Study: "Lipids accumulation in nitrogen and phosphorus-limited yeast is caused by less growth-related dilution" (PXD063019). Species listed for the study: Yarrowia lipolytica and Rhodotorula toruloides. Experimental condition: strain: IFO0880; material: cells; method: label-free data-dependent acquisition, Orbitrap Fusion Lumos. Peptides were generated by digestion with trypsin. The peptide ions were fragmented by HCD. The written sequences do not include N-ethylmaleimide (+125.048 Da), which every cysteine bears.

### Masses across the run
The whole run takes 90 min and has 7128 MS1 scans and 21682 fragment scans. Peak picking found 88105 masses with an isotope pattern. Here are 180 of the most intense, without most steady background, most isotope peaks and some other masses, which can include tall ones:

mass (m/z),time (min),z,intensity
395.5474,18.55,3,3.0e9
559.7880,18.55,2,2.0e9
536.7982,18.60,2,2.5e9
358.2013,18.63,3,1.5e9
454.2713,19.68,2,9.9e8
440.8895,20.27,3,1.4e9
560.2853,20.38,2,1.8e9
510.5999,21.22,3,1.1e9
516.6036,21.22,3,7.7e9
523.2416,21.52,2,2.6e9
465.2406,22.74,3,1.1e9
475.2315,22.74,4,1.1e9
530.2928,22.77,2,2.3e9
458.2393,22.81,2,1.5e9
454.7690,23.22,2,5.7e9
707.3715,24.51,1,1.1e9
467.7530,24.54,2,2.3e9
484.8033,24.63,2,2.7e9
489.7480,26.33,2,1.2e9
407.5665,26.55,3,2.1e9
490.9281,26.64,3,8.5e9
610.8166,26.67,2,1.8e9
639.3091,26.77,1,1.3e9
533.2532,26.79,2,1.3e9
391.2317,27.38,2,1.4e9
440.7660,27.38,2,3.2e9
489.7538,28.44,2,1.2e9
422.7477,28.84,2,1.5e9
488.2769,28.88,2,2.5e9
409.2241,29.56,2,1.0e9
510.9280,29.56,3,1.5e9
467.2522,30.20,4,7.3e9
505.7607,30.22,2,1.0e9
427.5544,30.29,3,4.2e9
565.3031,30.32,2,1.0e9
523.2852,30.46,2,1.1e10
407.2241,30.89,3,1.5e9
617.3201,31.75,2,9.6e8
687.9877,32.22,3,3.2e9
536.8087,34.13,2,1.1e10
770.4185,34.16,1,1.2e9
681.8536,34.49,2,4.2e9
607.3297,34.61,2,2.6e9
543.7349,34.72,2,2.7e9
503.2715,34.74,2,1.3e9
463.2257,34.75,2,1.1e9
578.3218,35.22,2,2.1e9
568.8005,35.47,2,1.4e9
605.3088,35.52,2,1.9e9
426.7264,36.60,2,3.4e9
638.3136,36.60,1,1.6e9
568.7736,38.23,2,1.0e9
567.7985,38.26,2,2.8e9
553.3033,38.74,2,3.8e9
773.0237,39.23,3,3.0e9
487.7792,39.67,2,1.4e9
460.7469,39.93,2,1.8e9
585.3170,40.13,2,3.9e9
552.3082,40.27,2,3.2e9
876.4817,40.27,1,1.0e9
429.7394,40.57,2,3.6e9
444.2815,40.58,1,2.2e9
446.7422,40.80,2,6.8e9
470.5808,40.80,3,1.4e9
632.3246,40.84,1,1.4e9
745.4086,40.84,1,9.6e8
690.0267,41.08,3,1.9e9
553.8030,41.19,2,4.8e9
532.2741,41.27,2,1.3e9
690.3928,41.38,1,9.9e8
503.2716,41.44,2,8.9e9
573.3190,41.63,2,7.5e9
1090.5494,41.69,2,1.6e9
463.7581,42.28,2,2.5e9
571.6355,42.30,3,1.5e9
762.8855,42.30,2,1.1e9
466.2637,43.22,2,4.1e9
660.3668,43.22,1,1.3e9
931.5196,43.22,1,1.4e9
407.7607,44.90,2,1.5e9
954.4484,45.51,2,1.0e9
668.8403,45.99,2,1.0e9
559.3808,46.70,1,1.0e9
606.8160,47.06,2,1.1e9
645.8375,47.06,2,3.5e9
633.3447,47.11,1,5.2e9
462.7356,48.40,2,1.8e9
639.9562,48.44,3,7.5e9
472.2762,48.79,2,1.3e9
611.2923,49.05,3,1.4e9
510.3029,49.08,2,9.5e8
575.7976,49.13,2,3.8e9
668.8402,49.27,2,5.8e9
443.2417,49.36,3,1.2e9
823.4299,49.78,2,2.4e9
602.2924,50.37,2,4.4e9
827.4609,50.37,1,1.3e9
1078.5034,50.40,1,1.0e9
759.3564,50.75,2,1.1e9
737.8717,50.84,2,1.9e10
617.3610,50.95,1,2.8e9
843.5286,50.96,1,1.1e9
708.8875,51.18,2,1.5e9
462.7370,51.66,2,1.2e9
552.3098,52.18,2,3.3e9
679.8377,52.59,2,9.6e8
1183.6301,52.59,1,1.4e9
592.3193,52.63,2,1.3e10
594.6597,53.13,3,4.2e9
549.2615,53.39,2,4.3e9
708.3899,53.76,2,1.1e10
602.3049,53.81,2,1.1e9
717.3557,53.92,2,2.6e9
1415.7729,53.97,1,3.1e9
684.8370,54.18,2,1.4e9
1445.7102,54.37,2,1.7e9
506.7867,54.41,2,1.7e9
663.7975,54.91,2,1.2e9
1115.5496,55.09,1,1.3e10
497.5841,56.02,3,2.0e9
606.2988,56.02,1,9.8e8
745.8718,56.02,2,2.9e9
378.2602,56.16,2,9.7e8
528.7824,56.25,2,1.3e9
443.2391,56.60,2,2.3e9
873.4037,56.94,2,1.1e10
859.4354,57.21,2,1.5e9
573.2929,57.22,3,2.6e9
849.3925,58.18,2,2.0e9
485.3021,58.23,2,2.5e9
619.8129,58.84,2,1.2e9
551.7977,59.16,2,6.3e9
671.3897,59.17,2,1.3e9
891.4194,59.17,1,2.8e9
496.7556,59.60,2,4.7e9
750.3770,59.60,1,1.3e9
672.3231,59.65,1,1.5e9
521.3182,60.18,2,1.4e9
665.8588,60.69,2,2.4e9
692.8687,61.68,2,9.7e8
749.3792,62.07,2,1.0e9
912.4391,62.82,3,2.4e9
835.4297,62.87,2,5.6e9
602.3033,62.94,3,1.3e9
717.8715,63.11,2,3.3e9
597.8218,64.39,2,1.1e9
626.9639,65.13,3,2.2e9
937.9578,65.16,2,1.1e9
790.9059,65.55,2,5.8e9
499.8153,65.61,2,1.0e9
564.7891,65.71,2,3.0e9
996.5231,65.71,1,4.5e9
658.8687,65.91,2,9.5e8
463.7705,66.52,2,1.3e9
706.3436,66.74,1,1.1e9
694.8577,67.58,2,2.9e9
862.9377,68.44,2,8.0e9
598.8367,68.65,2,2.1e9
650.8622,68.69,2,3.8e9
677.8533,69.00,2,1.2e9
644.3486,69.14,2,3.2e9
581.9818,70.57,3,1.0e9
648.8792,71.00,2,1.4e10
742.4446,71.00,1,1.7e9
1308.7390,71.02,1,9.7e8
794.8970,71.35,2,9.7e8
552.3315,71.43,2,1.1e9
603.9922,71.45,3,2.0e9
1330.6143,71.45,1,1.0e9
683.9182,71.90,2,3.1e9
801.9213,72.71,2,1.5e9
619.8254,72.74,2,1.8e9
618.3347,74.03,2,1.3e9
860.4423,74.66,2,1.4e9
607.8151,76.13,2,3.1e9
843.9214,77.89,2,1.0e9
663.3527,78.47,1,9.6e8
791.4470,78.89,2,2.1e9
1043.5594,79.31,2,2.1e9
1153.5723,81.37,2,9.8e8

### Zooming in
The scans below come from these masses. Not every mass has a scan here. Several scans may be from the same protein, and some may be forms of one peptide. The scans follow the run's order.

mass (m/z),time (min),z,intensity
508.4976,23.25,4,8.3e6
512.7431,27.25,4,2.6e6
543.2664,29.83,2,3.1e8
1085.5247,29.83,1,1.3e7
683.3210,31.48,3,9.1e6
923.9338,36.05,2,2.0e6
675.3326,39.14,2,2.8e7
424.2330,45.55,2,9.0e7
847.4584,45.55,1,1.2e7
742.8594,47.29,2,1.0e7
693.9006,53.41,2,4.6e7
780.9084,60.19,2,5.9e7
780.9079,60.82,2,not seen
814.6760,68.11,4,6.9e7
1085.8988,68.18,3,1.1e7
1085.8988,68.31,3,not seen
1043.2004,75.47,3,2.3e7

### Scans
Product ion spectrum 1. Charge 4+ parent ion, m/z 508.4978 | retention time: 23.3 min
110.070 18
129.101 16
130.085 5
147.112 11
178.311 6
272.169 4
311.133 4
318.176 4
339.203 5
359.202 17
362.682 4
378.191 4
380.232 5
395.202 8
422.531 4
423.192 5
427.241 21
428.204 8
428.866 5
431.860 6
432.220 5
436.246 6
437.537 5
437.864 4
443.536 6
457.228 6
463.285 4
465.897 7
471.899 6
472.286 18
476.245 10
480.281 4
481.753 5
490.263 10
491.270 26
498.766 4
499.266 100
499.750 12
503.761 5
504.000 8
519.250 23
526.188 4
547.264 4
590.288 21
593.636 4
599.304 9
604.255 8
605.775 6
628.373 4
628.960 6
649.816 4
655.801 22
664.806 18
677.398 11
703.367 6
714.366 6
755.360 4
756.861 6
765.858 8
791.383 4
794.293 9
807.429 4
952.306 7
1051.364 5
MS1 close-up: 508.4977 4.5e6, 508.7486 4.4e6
Best candidate: KGDTVTMHYHGTLASNGNK
ID confidence: confident, 99%
Lower-ranked matches: none
Protein: peptidylprolyl isomerase (AAT19DRAFT_13362, A0A061B4V9)
Marked peaks:
110.070 18 H immonium
129.101 16 y(1)-H2O
130.085 5 y(1)-NH3
147.112 11 y(1)
178.311 6 none
272.169 4 none
311.133 4 none
318.176 4 y(3)
339.203 5 none
359.202 17 none
362.682 4 none
378.191 4 none
380.232 5 none
395.202 8 none
422.531 4 none
423.192 5 none
427.241 21 none
428.204 8 none
428.866 5 none
431.860 6 none
432.220 5 y(4)
436.246 6 none
437.537 5 none
437.864 4 none
443.536 6 b(12) 3+
457.228 6 none
463.285 4 none
465.897 7 none
471.899 6 none
472.286 18 none
476.245 10 none
480.281 4 none
481.753 5 none
490.263 10 none
491.270 26 none
498.766 4 none
499.266 100 none
499.750 12 y(10) 2+
503.761 5 none
504.000 8 precursor-H2O 4+
519.250 23 y(5)
526.188 4 none
547.264 4 none
590.288 21 y(6)
593.636 4 none
599.304 9 none
604.255 8 none
605.775 6 b(11)-NH3 2+
628.373 4 none
628.960 6 b(18) 3+
649.816 4 y(12) 2+
655.801 22 b(12)-H2O 2+
664.806 18 b(12) 2+
677.398 11 none
703.367 6 y(7)
714.366 6 none
755.360 4 none
756.861 6 b(14) 2+
765.858 8 y(14) 2+
791.383 4 b(15)-H2O 2+
794.293 9 none
807.429 4 none
952.306 7 none
1051.364 5 none

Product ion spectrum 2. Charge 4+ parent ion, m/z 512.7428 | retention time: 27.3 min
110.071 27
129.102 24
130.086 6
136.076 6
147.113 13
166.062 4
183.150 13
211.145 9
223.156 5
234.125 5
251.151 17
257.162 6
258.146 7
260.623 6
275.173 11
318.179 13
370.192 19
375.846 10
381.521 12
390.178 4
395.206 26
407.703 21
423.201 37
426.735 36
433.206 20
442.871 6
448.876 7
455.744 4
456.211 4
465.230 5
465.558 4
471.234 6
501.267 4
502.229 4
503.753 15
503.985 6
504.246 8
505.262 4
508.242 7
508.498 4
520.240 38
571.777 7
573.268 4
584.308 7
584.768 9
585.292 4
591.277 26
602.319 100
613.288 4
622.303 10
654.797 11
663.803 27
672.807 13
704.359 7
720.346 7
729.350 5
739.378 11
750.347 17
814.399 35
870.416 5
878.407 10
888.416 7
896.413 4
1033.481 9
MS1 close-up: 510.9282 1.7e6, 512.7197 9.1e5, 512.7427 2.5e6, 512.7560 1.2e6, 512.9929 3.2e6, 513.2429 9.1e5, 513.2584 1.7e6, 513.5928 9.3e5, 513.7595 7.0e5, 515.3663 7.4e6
Compared with scan 1, this peptide measures about 16.98 Da heavier. Recurring here: that scan's y(1) and y(3). Moved by the same mass, divided by the ion's charge: scan 1's y(10) 2+ to 508.242.
Best candidate: KGDTVTMHYH[Oxidation]GTLASN[Deamidated]GNK
ID confidence: probable, 95%
Lower-ranked matches: none
Protein: peptidylprolyl isomerase (AAT19DRAFT_13362, A0A061B4V9)
Marked peaks:
110.071 27 H immonium
129.102 24 y(1)-H2O
130.086 6 y(1)-NH3
136.076 6 Y immonium
147.113 13 y(1)
166.062 4 none
183.150 13 none
211.145 9 none
223.156 5 none
234.125 5 none
251.151 17 none
257.162 6 none
258.146 7 none
260.623 6 y(5) 2+
275.173 11 none
318.179 13 y(3)
370.192 19 none
375.846 10 none
381.521 12 none
390.178 4 none
395.206 26 none
407.703 21 none
423.201 37 y(9)-NH3 2+
426.735 36 none
433.206 20 y(4)
442.871 6 none
448.876 7 b(12) 3+
455.744 4 none
456.211 4 none
465.230 5 none
465.558 4 none
471.234 6 none
501.267 4 b(5)
502.229 4 y(5)-H2O
503.753 15 none
503.985 6 none
504.246 8 none
505.262 4 none
508.242 7 y(10) 2+
508.498 4 none
520.240 38 y(5)
571.777 7 none
573.268 4 y(6)-H2O
584.308 7 b(6)-H2O
584.768 9 b(10)-H2O 2+
585.292 4 b(6)-NH3
591.277 26 y(6)
602.319 100 b(6)
613.288 4 none
622.303 10 none
654.797 11 none
663.803 27 b(12)-H2O 2+
672.807 13 b(12) 2+
704.359 7 y(7)
720.346 7 b(13)-H2O 2+
729.350 5 b(13) 2+
739.378 11 none
750.347 17 none
814.399 35 none
870.416 5 b(8)
878.407 10 none
888.416 7 none
896.413 4 none
1033.481 9 b(9)

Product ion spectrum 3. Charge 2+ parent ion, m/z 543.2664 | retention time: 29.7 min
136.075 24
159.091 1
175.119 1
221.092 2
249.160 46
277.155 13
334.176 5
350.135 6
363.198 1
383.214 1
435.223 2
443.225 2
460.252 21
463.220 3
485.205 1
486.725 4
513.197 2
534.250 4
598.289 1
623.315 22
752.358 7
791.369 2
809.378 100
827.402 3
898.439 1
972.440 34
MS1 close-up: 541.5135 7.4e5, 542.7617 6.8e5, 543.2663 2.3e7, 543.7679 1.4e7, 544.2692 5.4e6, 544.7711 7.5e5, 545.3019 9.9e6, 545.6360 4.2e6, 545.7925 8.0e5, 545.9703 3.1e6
Best candidate: IYGEYPSTR
ID confidence: confident, 99%
Lower-ranked matches: none
Protein: Proteasome subunit alpha type (Rt10032_c05g2280, A0A511KD17)
Marked peaks:
136.075 24 Y immonium
159.091 1 none
175.119 1 y(1)
221.092 2 int. YG
249.160 46 a(2)
277.155 13 b(2)
334.176 5 b(3)
350.135 6 int. YGE
363.198 1 y(3)
383.214 1 none
435.223 2 a(4)
443.225 2 y(4)-NH3
460.252 21 y(4)
463.220 3 b(4)
485.205 1 none
486.725 4 y(8) 2+
513.197 2 int. YGEY
534.250 4 none
598.289 1 none
623.315 22 y(5)
752.358 7 y(6)
791.369 2 y(7)-H2O
809.378 100 y(7)
827.402 3 none
898.439 1 none
972.440 34 y(8)

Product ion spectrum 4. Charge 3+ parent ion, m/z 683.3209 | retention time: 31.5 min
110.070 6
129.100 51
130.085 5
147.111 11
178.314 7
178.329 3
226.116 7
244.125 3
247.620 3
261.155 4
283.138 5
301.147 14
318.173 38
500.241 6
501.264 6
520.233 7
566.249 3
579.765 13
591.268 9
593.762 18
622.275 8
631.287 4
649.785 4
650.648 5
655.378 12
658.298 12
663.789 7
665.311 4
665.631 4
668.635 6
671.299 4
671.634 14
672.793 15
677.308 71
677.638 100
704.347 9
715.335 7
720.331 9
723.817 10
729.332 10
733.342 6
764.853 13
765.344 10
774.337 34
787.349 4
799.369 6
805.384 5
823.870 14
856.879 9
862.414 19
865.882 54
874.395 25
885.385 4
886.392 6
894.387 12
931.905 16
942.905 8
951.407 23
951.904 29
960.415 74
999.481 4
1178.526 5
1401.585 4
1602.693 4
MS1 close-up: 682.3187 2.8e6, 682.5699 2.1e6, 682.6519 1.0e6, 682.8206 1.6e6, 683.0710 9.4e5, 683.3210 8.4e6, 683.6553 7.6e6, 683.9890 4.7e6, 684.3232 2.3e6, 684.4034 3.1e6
Same neutral mass as scan 2, at another charge, but 4 min later. A modification may sit on another residue here, which would move the fragments between the two sites. Shared peaks include scan 2's b(5), b(12) 2+, b(13) 2+, y(1), y(3), y(5), y(6) and y(7).
Best candidate: KGDTVTMH[Oxidation]YHGTLASN[Deamidated]GNK
ID confidence: probable, 95%
Lower-ranked matches: none
Protein: peptidylprolyl isomerase (AAT19DRAFT_13362, A0A061B4V9)
Marked peaks:
110.070 6 H immonium
129.100 51 y(1)-H2O
130.085 5 y(1)-NH3
147.111 11 y(1)
178.314 7 none
178.329 3 none
226.116 7 none
244.125 3 y(2)-NH3
247.620 3 none
261.155 4 y(2)
283.138 5 b(3)-H2O
301.147 14 b(3)
318.173 38 y(3)
500.241 6 y(10) 2+
501.264 6 b(5)
520.233 7 y(5)
566.249 3 none
579.765 13 none
591.268 9 y(6)
593.762 18 b(10) 2+
622.275 8 b(11) 2+
631.287 4 none
649.785 4 y(12)-NH3 2+
650.648 5 none
655.378 12 none
658.298 12 y(12) 2+
663.789 7 b(12)-H2O 2+
665.311 4 none
665.631 4 none
668.635 6 none
671.299 4 none
671.634 14 none
672.793 15 b(12) 2+
677.308 71 precursor-H2O 3+
677.638 100 precursor-NH3 3+
704.347 9 y(7)
715.335 7 b(7)-H2O
720.331 9 b(13)-H2O 2+
723.817 10 y(13) 2+
729.332 10 b(13) 2+
733.342 6 b(7)
764.853 13 b(14) 2+
765.344 10 y(14)-H2O 2+
774.337 34 y(14) 2+
787.349 4 none
799.369 6 b(15)-H2O 2+
805.384 5 y(8)
823.870 14 y(15) 2+
856.879 9 b(16)-H2O 2+
862.414 19 y(9)
865.882 54 b(16) 2+
874.395 25 y(16) 2+
885.385 4 b(17)-H2O 2+
886.392 6 b(8)
894.387 12 b(17) 2+
931.905 16 y(17) 2+
942.905 8 b(18)-NH3 2+
951.407 23 b(18) 2+
951.904 29 y(18)-NH3 2+
960.415 74 y(18) 2+
999.481 4 y(10)
1178.526 5 none
1401.585 4 none
1602.693 4 none

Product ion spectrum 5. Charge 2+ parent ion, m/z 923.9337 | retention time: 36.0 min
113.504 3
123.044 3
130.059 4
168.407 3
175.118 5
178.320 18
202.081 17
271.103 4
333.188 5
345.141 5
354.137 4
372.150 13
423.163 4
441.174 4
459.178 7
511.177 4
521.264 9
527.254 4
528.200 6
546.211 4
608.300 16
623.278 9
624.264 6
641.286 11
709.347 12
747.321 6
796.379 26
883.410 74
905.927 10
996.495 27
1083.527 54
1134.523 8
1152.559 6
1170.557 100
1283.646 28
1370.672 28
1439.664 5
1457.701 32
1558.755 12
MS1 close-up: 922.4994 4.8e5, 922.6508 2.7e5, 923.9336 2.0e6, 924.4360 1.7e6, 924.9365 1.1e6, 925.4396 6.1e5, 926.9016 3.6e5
Best candidate: NSSTSSLSSLSSTSSTASR
ID confidence: confident, 99%
Lower-ranked matches: none
Protein: Hst3 protein (FGENESH: predicted gene_3.49, A0A0K3CAR2)
Marked peaks:
113.504 3 none
123.044 3 none
130.059 4 none
168.407 3 none
175.118 5 y(1)
178.320 18 none
202.081 17 b(2)
271.103 4 b(3)-H2O
333.188 5 y(3)
345.141 5 none
354.137 4 none
372.150 13 b(4)-H2O
423.163 4 none
441.174 4 none
459.178 7 b(5)-H2O
511.177 4 none
521.264 9 y(5)
527.254 4 none
528.200 6 none
546.211 4 b(6)-H2O
608.300 16 y(6)
623.278 9 none
624.264 6 none
641.286 11 none
709.347 12 y(7)
747.321 6 b(8)-NH3
796.379 26 y(8)
883.410 74 y(9)
905.927 10 none
996.495 27 y(10)
1083.527 54 y(11)
1134.523 8 none
1152.559 6 none
1170.557 100 y(12)
1283.646 28 y(13)
1370.672 28 y(14)
1439.664 5 none
1457.701 32 y(15)
1558.755 12 y(16)

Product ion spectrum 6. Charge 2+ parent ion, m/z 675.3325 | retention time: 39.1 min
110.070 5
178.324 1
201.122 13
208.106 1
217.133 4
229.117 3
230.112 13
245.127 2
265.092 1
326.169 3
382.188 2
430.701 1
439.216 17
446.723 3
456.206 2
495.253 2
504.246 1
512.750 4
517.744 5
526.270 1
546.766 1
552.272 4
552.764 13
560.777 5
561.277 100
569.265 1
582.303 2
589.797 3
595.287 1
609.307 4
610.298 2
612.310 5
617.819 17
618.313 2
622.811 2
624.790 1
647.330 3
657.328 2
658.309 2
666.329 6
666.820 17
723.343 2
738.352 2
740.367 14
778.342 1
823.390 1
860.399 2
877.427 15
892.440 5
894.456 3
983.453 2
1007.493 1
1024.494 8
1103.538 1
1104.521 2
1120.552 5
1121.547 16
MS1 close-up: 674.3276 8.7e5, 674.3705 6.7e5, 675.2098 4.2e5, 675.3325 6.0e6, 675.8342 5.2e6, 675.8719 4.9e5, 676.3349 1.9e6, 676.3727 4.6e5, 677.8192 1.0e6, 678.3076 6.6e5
Best candidate: DLPFHQRPEPN
ID confidence: confident, 99%
Lower-ranked matches: none
Protein: BY PROTMAP: gi|472586158|gb|EMS23686.1| DUF250 domain membrane protein [Rhodosporidium toruloides NP11] gi|647397756|emb|CDR40992.1| RHTO0S05e10528g1_1 [Rhodosporidium toruloides] (FGENESH: predicted gene_12.298, A0A0K3CNN0)
Marked peaks:
110.070 5 H immonium
178.324 1 none
201.122 13 a(2)
208.106 1 none
217.133 4 int. PF-CO
229.117 3 b(2)
230.112 13 y(2)
245.127 2 int. PF
265.092 1 none
326.169 3 b(3)
382.188 2 int. PFH
430.701 1 y(7)-NH3 2+
439.216 17 y(7) 2+
446.723 3 none
456.206 2 y(4)
495.253 2 none
504.246 1 none
512.750 4 y(8) 2+
517.744 5 none
526.270 1 none
546.766 1 none
552.272 4 b(9)-NH3 2+
552.764 13 y(9)-NH3 2+
560.777 5 b(9) 2+
561.277 100 y(9) 2+
569.265 1 none
582.303 2 a(5)
589.797 3 none
595.287 1 y(5)-NH3
609.307 4 b(10) 2+
610.298 2 b(5)
612.310 5 y(5)
617.819 17 y(10) 2+
618.313 2 none
622.811 2 none
624.790 1 none
647.330 3 none
657.328 2 none
658.309 2 none
666.329 6 precursor-H2O 2+
666.820 17 precursor-NH3 2+
723.343 2 y(6)-NH3
738.352 2 b(6)
740.367 14 y(6)
778.342 1 none
823.390 1 none
860.399 2 y(7)-NH3
877.427 15 y(7)
892.440 5 none
894.456 3 b(7)
983.453 2 none
1007.493 1 none
1024.494 8 y(8)
1103.538 1 none
1104.521 2 y(9)-NH3
1120.552 5 b(9)
1121.547 16 y(9)

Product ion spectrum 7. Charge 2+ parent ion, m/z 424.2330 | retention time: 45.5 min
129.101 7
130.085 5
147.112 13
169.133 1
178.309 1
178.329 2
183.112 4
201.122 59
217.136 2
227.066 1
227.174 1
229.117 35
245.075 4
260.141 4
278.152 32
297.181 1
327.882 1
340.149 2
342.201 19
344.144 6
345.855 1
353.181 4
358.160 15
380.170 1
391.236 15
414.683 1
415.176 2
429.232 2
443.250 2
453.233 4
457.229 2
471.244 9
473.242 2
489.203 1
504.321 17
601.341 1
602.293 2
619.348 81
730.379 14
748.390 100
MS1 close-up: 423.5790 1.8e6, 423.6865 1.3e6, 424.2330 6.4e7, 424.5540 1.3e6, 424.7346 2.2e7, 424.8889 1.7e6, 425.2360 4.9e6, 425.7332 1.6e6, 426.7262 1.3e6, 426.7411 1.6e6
Best candidate: VEDLLMK
ID confidence: confident, 99%
Lower-ranked matches: none
Protein: BY PROTMAP: gi|472583685|gb|EMS21309.1| glutamyl-trna synthetase [Rhodosporidium toruloides NP11] gi|647403271|emb|CDR49413.1| RHTO0S26e01222g1_1 [Rhodosporidium toruloides] (FGENESH: predicted gene_4.176, A0A0K3C9V1)
Marked peaks:
129.101 7 y(1)-H2O
130.085 5 y(1)-NH3
147.112 13 y(1)
169.133 1 none
178.309 1 none
178.329 2 none
183.112 4 none
201.122 59 a(2)
217.136 2 none
227.066 1 int. ED-H2O
227.174 1 int. LL
229.117 35 b(2)
245.075 4 int. ED
260.141 4 y(2)-H2O
278.152 32 y(2)
297.181 1 none
327.882 1 none
340.149 2 int. EDL-H2O
342.201 19 int. DLL
344.144 6 b(3)
345.855 1 none
353.181 4 none
358.160 15 int. EDL
380.170 1 none
391.236 15 y(3)
414.683 1 none
415.176 2 none
429.232 2 a(4)
443.250 2 none
453.233 4 none
457.229 2 b(4)
471.244 9 int. EDLL
473.242 2 int. DLLM
489.203 1 none
504.321 17 y(4)
601.341 1 y(5)-H2O
602.293 2 none
619.348 81 y(5)
730.379 14 y(6)-H2O
748.390 100 y(6)

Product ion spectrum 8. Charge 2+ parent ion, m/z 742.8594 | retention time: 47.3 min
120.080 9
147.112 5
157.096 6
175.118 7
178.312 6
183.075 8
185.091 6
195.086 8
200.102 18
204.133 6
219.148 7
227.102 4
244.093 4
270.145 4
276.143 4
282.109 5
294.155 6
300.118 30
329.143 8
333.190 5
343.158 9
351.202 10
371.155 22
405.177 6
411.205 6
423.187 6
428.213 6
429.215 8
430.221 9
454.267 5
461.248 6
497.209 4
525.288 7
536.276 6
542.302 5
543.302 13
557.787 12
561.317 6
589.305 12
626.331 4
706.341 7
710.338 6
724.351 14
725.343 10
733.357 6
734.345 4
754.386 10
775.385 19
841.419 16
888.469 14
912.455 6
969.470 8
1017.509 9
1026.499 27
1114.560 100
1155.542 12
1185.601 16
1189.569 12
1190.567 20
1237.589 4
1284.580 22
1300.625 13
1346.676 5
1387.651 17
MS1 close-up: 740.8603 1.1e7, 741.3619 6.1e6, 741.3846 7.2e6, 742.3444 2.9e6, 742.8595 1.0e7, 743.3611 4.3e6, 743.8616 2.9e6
Best candidate: PSDAPELWQQSAR
ID confidence: confident, 99%
Lower-ranked matches: none
Protein: ubiquitinyl hydrolase 1 (FGENESH: predicted gene_2.633, A0A0K3C9Q1)
Marked peaks:
120.080 9 none
147.112 5 none
157.096 6 a(2)
175.118 7 y(1)
178.312 6 none
183.075 8 none
185.091 6 b(2)
195.086 8 none
200.102 18 none
204.133 6 none
219.148 7 none
227.102 4 int. PE
244.093 4 none
270.145 4 none
276.143 4 none
282.109 5 b(3)-H2O
294.155 6 none
300.118 30 b(3)
329.143 8 none
333.190 5 y(3)
343.158 9 a(4)
351.202 10 none
371.155 22 b(4)
405.177 6 none
411.205 6 int. ELW-H2O
423.187 6 none
428.213 6 none
429.215 8 int. ELW
430.221 9 none
454.267 5 none
461.248 6 y(4)
497.209 4 none
525.288 7 none
536.276 6 none
542.302 5 none
543.302 13 none
557.787 12 y(9) 2+
561.317 6 none
589.305 12 y(5)
626.331 4 none
706.341 7 none
710.338 6 b(7)
724.351 14 none
725.343 10 none
733.357 6 none
734.345 4 precursor-NH3 2+
754.386 10 none
775.385 19 y(6)
841.419 16 none
888.469 14 y(7)
912.455 6 none
969.470 8 none
1017.509 9 y(8)
1026.499 27 none
1114.560 100 y(9)
1155.542 12 none
1185.601 16 y(10)
1189.569 12 none
1190.567 20 none
1237.589 4 none
1284.580 22 none
1300.625 13 y(11)
1346.676 5 none
1387.651 17 y(12)

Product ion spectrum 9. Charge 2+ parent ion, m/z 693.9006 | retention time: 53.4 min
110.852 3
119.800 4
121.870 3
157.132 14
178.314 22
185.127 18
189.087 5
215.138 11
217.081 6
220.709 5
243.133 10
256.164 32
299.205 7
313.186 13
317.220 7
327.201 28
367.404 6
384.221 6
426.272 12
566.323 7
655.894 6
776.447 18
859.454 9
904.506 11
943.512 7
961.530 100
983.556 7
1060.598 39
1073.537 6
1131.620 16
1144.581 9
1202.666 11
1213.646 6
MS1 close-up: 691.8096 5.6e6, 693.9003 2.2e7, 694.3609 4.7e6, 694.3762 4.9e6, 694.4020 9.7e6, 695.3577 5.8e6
Best candidate: ALAAVGQGTTSLGIK
ID confidence: confident, 99%
Lower-ranked matches: none
Protein: Proteasome subunit alpha type (Rt10032_c05g2280, A0A511KD17)
Marked peaks:
110.852 3 none
119.800 4 none
121.870 3 none
157.132 14 a(2)
178.314 22 none
185.127 18 b(2)
189.087 5 int. TS
215.138 11 none
217.081 6 none
220.709 5 none
243.133 10 none
256.164 32 b(3)
299.205 7 y(3)-H2O
313.186 13 none
317.220 7 y(3)
327.201 28 b(4)
367.404 6 none
384.221 6 none
426.272 12 b(5)
566.323 7 y(12) 2+
655.894 6 none
776.447 18 y(8)
859.454 9 none
904.506 11 y(9)
943.512 7 y(10)-H2O
961.530 100 y(10)
983.556 7 none
1060.598 39 y(11)
1073.537 6 none
1131.620 16 y(12)
1144.581 9 none
1202.666 11 y(13)
1213.646 6 none

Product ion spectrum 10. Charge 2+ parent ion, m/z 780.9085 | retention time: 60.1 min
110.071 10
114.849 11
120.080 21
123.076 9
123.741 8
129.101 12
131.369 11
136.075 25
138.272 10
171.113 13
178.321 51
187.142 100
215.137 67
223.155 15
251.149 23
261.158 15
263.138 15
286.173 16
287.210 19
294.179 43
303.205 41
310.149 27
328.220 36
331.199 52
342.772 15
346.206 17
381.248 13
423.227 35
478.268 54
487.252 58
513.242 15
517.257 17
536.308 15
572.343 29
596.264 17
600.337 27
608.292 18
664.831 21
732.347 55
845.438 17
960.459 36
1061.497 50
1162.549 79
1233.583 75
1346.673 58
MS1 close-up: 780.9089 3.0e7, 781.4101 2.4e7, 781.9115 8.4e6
Best candidate: TILATTDLGDVDGAAK
ID confidence: confident, 99%
Lower-ranked matches: none
Protein: ubiquitinyl hydrolase 1 (FGENESH: predicted gene_2.633, A0A0K3C9Q1)
Marked peaks:
110.071 10 none
114.849 11 none
120.080 21 none
123.076 9 none
123.741 8 none
129.101 12 y(1)-H2O
131.369 11 none
136.075 25 none
138.272 10 none
171.113 13 int. LG
178.321 51 none
187.142 100 a(2)
215.137 67 b(2)
223.155 15 none
251.149 23 none
261.158 15 none
263.138 15 none
286.173 16 int. LAT
287.210 19 none
294.179 43 none
303.205 41 none
310.149 27 none
328.220 36 b(3)
331.199 52 none
342.772 15 none
346.206 17 y(4)
381.248 13 b(4)-H2O
423.227 35 none
478.268 54 none
487.252 58 none
513.242 15 none
517.257 17 none
536.308 15 none
572.343 29 none
596.264 17 none
600.337 27 none
608.292 18 y(13)-H2O 2+
664.831 21 y(14)-H2O 2+
732.347 55 y(8)
845.438 17 y(9)
960.459 36 y(10)
1061.497 50 y(11)
1162.549 79 y(12)
1233.583 75 y(13)
1346.673 58 y(14)

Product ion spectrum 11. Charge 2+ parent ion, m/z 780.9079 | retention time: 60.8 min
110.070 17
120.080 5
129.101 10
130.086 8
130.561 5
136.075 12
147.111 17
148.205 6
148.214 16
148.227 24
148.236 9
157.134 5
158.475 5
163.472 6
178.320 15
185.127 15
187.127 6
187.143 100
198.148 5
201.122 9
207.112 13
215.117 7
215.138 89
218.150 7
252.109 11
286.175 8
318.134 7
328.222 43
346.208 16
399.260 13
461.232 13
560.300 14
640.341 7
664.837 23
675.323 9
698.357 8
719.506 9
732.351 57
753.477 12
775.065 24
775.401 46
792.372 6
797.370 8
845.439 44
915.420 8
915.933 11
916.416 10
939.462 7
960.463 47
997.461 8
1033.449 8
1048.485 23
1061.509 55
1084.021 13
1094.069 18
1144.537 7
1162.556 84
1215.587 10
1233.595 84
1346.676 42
The same precursor as scan 10. The peaks in common include that scan's y(4), y(8), y(9), y(10), y(11), y(12), y(13) and y(14).
Best candidate: TILATTDLGDVDGAAK
ID confidence: confident, 99%
Lower-ranked matches: none
Protein: ubiquitinyl hydrolase 1 (FGENESH: predicted gene_2.633, A0A0K3C9Q1)
Marked peaks:
110.070 17 none
120.080 5 none
129.101 10 y(1)-H2O
130.086 8 y(1)-NH3
130.561 5 none
136.075 12 none
147.111 17 y(1)
148.205 6 none
148.214 16 none
148.227 24 none
148.236 9 none
157.134 5 int. LA-CO
158.475 5 none
163.472 6 none
178.320 15 none
185.127 15 int. LA
187.127 6 none
187.143 100 a(2)
198.148 5 none
201.122 9 y(2)-NH3
207.112 13 none
215.117 7 none
215.138 89 b(2)
218.150 7 y(2)
252.109 11 none
286.175 8 int. LAT
318.134 7 none
328.222 43 b(3)
346.208 16 y(4)
399.260 13 b(4)
461.232 13 y(5)
560.300 14 y(6)
640.341 7 none
664.837 23 y(14)-H2O 2+
675.323 9 y(7)
698.357 8 none
719.506 9 none
732.351 57 y(8)
753.477 12 none
775.065 24 none
775.401 46 none
792.372 6 none
797.370 8 none
845.439 44 y(9)
915.420 8 none
915.933 11 none
916.416 10 none
939.462 7 none
960.463 47 y(10)
997.461 8 none
1033.449 8 none
1048.485 23 none
1061.509 55 y(11)
1084.021 13 none
1094.069 18 none
1144.537 7 y(12)-H2O
1162.556 84 y(12)
1215.587 10 none
1233.595 84 y(13)
1346.676 42 y(14)

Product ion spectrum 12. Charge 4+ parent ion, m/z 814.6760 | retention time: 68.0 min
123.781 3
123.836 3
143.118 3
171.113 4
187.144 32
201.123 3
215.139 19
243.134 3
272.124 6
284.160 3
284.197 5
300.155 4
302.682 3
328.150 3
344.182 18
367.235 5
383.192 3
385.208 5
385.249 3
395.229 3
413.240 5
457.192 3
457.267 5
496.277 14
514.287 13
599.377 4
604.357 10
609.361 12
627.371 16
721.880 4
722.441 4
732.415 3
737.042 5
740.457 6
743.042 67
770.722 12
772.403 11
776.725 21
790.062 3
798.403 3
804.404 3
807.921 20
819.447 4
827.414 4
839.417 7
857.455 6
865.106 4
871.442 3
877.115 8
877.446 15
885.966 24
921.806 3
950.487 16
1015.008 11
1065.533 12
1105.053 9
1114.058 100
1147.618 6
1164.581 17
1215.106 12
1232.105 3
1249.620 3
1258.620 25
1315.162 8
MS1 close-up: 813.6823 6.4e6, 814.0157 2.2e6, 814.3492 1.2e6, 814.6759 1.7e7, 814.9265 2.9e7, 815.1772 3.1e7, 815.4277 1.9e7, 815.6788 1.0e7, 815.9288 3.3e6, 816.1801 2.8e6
Best candidate: TIELGIISTTPTEEGVATTGHGTGLSGAPGFRK
ID confidence: confident, 99%
Lower-ranked matches: none
Protein: Proteasome subunit alpha type (Rt10032_c05g2280, A0A511KD17)
Marked peaks:
123.781 3 none
123.836 3 none
143.118 3 int. LG-CO
171.113 4 int. LG
187.144 32 a(2)
201.123 3 int. IS
215.139 19 b(2)
243.134 3 int. IE
272.124 6 none
284.160 3 none
284.197 5 int. LGI
300.155 4 int. ELG
302.682 3 y(5) 2+
328.150 3 int. PTE
344.182 18 b(3)
367.235 5 none
383.192 3 none
385.208 5 none
385.249 3 none
395.229 3 none
413.240 5 int. IELG
457.192 3 int. PTEE
457.267 5 b(4)
496.277 14 b(5)-H2O
514.287 13 b(5)
599.377 4 a(6)
604.357 10 y(5)
609.361 12 b(6)-H2O
627.371 16 b(6)
721.880 4 y(15) 2+
722.441 4 b(7)-H2O
732.415 3 y(7)
737.042 5 none
740.457 6 b(7)
743.042 67 y(23) 3+
770.722 12 none
772.403 11 y(16) 2+
776.725 21 y(24) 3+
790.062 3 none
798.403 3 none
804.404 3 none
807.921 20 y(17) 2+
819.447 4 y(8)
827.414 4 none
839.417 7 y(26) 3+
857.455 6 y(18) 2+
865.106 4 none
871.442 3 none
877.115 8 y(27) 3+
877.446 15 y(19)-NH3 2+
885.966 24 y(19) 2+
921.806 3 none
950.487 16 y(20) 2+
1015.008 11 y(21) 2+
1065.533 12 y(22) 2+
1105.053 9 y(23)-H2O 2+
1114.058 100 y(23) 2+
1147.618 6 y(12)
1164.581 17 y(24) 2+
1215.106 12 y(25) 2+
1232.105 3 none
1249.620 3 y(26)-H2O 2+
1258.620 25 y(26) 2+
1315.162 8 y(27) 2+

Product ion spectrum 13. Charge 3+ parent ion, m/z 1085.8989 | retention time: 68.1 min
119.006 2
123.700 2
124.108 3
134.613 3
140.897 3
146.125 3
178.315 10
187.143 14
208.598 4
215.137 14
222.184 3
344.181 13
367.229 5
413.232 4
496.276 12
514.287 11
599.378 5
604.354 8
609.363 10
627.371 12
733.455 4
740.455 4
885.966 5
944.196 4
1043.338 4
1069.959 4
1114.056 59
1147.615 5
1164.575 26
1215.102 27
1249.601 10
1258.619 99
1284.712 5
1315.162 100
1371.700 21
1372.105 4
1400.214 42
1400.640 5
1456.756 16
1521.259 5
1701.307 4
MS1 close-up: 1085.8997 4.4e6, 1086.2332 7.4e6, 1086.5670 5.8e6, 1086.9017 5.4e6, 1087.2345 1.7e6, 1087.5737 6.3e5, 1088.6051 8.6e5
The same neutral mass as scan 12, in a different charge state and at about the same time. Recurring here: that scan's y(5), y(12), y(19) 2+, y(23) 2+, y(24) 2+, y(25) 2+, y(26) 2+ and y(27) 2+.
Best candidate: TIELGIISTTPTEEGVATTGHGTGLSGAPGFRK
ID confidence: probable, 90%
Lower-ranked matches: none
Protein: Proteasome subunit alpha type (Rt10032_c05g2280, A0A511KD17)
Marked peaks:
119.006 2 none
123.700 2 none
124.108 3 none
134.613 3 none
140.897 3 none
146.125 3 none
178.315 10 none
187.143 14 a(2)
208.598 4 none
215.137 14 b(2)
222.184 3 none
344.181 13 b(3)
367.229 5 none
413.232 4 none
496.276 12 b(5)-H2O
514.287 11 b(5)
599.378 5 a(6)
604.354 8 y(5)
609.363 10 b(6)-H2O
627.371 12 b(6)
733.455 4 none
740.455 4 b(7)
885.966 5 y(19) 2+
944.196 4 none
1043.338 4 none
1069.959 4 none
1114.056 59 y(23) 2+
1147.615 5 y(12)
1164.575 26 y(24) 2+
1215.102 27 y(25) 2+
1249.601 10 y(26)-H2O 2+
1258.619 99 y(26) 2+
1284.712 5 none
1315.162 100 y(27) 2+
1371.700 21 y(28) 2+
1372.105 4 none
1400.214 42 y(29) 2+
1400.640 5 none
1456.756 16 y(30) 2+
1521.259 5 y(31) 2+
1701.307 4 none

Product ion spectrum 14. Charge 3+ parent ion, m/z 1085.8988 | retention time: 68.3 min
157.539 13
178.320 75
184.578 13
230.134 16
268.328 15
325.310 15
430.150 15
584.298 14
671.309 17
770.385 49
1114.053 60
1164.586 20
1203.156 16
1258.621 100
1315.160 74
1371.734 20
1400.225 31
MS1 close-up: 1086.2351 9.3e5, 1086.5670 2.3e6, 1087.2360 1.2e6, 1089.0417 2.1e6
Same precursor as scan 13 and at about the same time. Recurring here: that scan's y(23) 2+, y(24) 2+, y(26) 2+, y(27) 2+ and y(29) 2+.
Best candidate: TIELGIISTTPTEEGVATTGHGTGLSGAPGFRK
ID confidence: possible, 60%
Lower-ranked matches: none
Protein: Proteasome subunit alpha type (Rt10032_c05g2280, A0A511KD17), if the peptide is right
Marked peaks:
157.539 13 none
178.320 75 none
184.578 13 none
230.134 16 none
268.328 15 none
325.310 15 none
430.150 15 none
584.298 14 none
671.309 17 none
770.385 49 none
1114.053 60 y(23) 2+
1164.586 20 y(24) 2+
1203.156 16 none
1258.621 100 y(26) 2+
1315.160 74 y(27) 2+
1371.734 20 none
1400.225 31 y(29) 2+

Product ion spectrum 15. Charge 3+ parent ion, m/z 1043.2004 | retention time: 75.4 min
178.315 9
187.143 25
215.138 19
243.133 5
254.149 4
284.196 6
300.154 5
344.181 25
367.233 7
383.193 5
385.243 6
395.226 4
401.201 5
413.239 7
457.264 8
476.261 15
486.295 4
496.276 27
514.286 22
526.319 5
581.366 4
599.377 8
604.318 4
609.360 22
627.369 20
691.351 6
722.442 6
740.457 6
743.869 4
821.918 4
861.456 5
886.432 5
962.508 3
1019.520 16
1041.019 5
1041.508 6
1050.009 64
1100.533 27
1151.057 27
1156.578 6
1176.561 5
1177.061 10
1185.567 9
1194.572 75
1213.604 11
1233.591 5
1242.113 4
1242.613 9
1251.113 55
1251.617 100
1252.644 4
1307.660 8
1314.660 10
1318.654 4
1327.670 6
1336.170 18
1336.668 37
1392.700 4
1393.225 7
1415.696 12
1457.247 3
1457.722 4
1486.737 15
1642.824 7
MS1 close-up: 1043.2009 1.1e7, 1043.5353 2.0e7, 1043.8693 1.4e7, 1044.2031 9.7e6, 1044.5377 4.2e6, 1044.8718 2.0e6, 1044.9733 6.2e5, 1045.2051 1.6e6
Relative to scan 13, this peptide measures about 128.10 Da lighter. Shared peaks include scan 13's b(2), b(3), b(5), b(6) and b(7). Shifted by that mass, divided by the ion's charge: that scan's y(5) to 476.261 (y(4) here), y(12) to 1019.520 (y(11) here), y(19) 2+ to 821.918 (y(18) 2+ here), y(23) 2+ to 1050.009 (y(22) 2+ here), y(24) 2+ to 1100.533 (y(23) 2+ here).
Best candidate: TIELGIISTTPTEEGVATTGHGTGLSGAPGFR
ID confidence: confident, 99%
Lower-ranked matches: none
Protein: Proteasome subunit alpha type (Rt10032_c05g2280, A0A511KD17)
Marked peaks:
178.315 9 none
187.143 25 a(2)
215.138 19 b(2)
243.133 5 int. IE
254.149 4 none
284.196 6 int. LGI
300.154 5 int. ELG
344.181 25 b(3)
367.233 7 none
383.193 5 none
385.243 6 none
395.226 4 none
401.201 5 int. TTPT
413.239 7 int. IELG
457.264 8 b(4)
476.261 15 y(4)
486.295 4 none
496.276 27 b(5)-H2O
514.286 22 b(5)
526.319 5 none
581.366 4 none
599.377 8 a(6)
604.318 4 y(6)
609.360 22 b(6)-H2O
627.369 20 b(6)
691.351 6 y(7)
722.442 6 b(7)-H2O
740.457 6 b(7)
743.869 4 y(16) 2+
821.918 4 y(18) 2+
861.456 5 y(9)
886.432 5 y(19) 2+
962.508 3 y(10)
1019.520 16 y(11)
1041.019 5 none
1041.508 6 none
1050.009 64 y(22) 2+
1100.533 27 y(23) 2+
1151.057 27 y(24) 2+
1156.578 6 y(12)
1176.561 5 none
1177.061 10 none
1185.567 9 y(25)-H2O 2+
1194.572 75 y(25) 2+
1213.604 11 y(13)
1233.591 5 none
1242.113 4 y(26)-H2O 2+
1242.613 9 y(26)-H2O 2+ isotope
1251.113 55 y(26) 2+
1251.617 100 y(26) 2+ isotope
1252.644 4 none
1307.660 8 y(27) 2+
1314.660 10 y(14)
1318.654 4 none
1327.670 6 none
1336.170 18 y(28) 2+
1336.668 37 y(28) 2+ isotope
1392.700 4 y(29) 2+
1393.225 7 none
1415.696 12 y(15)
1457.247 3 none
1457.722 4 none
1486.737 15 y(16)
1642.824 7 y(18)

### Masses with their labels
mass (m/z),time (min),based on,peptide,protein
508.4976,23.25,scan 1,KGDTVTMHYHGTLASNGNK,peptidylprolyl isomerase (A0A061B4V9)
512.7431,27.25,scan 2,KGDTVTMHYH[Oxidation]GTLASN[Deamidated]GNK,peptidylprolyl isomerase (A0A061B4V9)
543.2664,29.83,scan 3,IYGEYPSTR,Proteasome subunit alpha type (A0A511KD17)
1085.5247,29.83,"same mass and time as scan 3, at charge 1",IYGEYPSTR,Proteasome subunit alpha type (A0A511KD17)
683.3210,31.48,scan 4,KGDTVTMH[Oxidation]YHGTLASN[Deamidated]GNK,peptidylprolyl isomerase (A0A061B4V9)
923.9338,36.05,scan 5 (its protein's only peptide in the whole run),NSSTSSLSSLSSTSSTASR,Hst3 protein (A0A0K3CAR2) (rests on one peptide)
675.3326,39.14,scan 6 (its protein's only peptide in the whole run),DLPFHQRPEPN,BY PROTMAP: gi|472586158|gb|EMS23686.1| DUF250 domain membrane protein [Rhodosporidium toruloides NP11] gi|647397756|emb|CDR40992.1| RHTO0S05e10528g1_1 [Rhodosporidium toruloides] (A0A0K3CNN0) (rests on one peptide)
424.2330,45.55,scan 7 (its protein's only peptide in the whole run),VEDLLMK,BY PROTMAP: gi|472583685|gb|EMS21309.1| glutamyl-trna synthetase [Rhodosporidium toruloides NP11] gi|647403271|emb|CDR49413.1| RHTO0S26e01222g1_1 [Rhodosporidium toruloides] (A0A0K3C9V1) (rests on one peptide)
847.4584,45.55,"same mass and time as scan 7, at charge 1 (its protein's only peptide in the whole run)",VEDLLMK,BY PROTMAP: gi|472583685|gb|EMS21309.1| glutamyl-trna synthetase [Rhodosporidium toruloides NP11] gi|647403271|emb|CDR49413.1| RHTO0S26e01222g1_1 [Rhodosporidium toruloides] (A0A0K3C9V1) (rests on one peptide)
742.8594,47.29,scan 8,PSDAPELWQQSAR,ubiquitinyl hydrolase 1 (A0A0K3C9Q1)
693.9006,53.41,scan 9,ALAAVGQGTTSLGIK,Proteasome subunit alpha type (A0A511KD17)
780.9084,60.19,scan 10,TILATTDLGDVDGAAK,ubiquitinyl hydrolase 1 (A0A0K3C9Q1)
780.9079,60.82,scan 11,TILATTDLGDVDGAAK,ubiquitinyl hydrolase 1 (A0A0K3C9Q1)
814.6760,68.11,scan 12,TIELGIISTTPTEEGVATTGHGTGLSGAPGFRK,Proteasome subunit alpha type (A0A511KD17)
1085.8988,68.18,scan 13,TIELGIISTTPTEEGVATTGHGTGLSGAPGFRK,Proteasome subunit alpha type (A0A511KD17)
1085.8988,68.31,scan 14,TIELGIISTTPTEEGVATTGHGTGLSGAPGFRK (uncertain),"Proteasome subunit alpha type (A0A511KD17), if the peptide is right"
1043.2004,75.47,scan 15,TIELGIISTTPTEEGVATTGHGTGLSGAPGFR,Proteasome subunit alpha type (A0A511KD17)

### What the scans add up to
- Scans 3, 9, 12, 13 and 15: 4 peptides of Proteasome subunit alpha type (Rt10032_c05g2280, A0A511KD17). These scans cover residues 29-43, 104-112 and 212-244 of its 256 residues. Scan 14 may belong here too.
- Scans 8, 10 and 11: 2 peptides of ubiquitinyl hydrolase 1 (FGENESH: predicted gene_2.633, A0A0K3C9Q1). These scans cover residues 409-421 and 815-830 of its 1536 residues.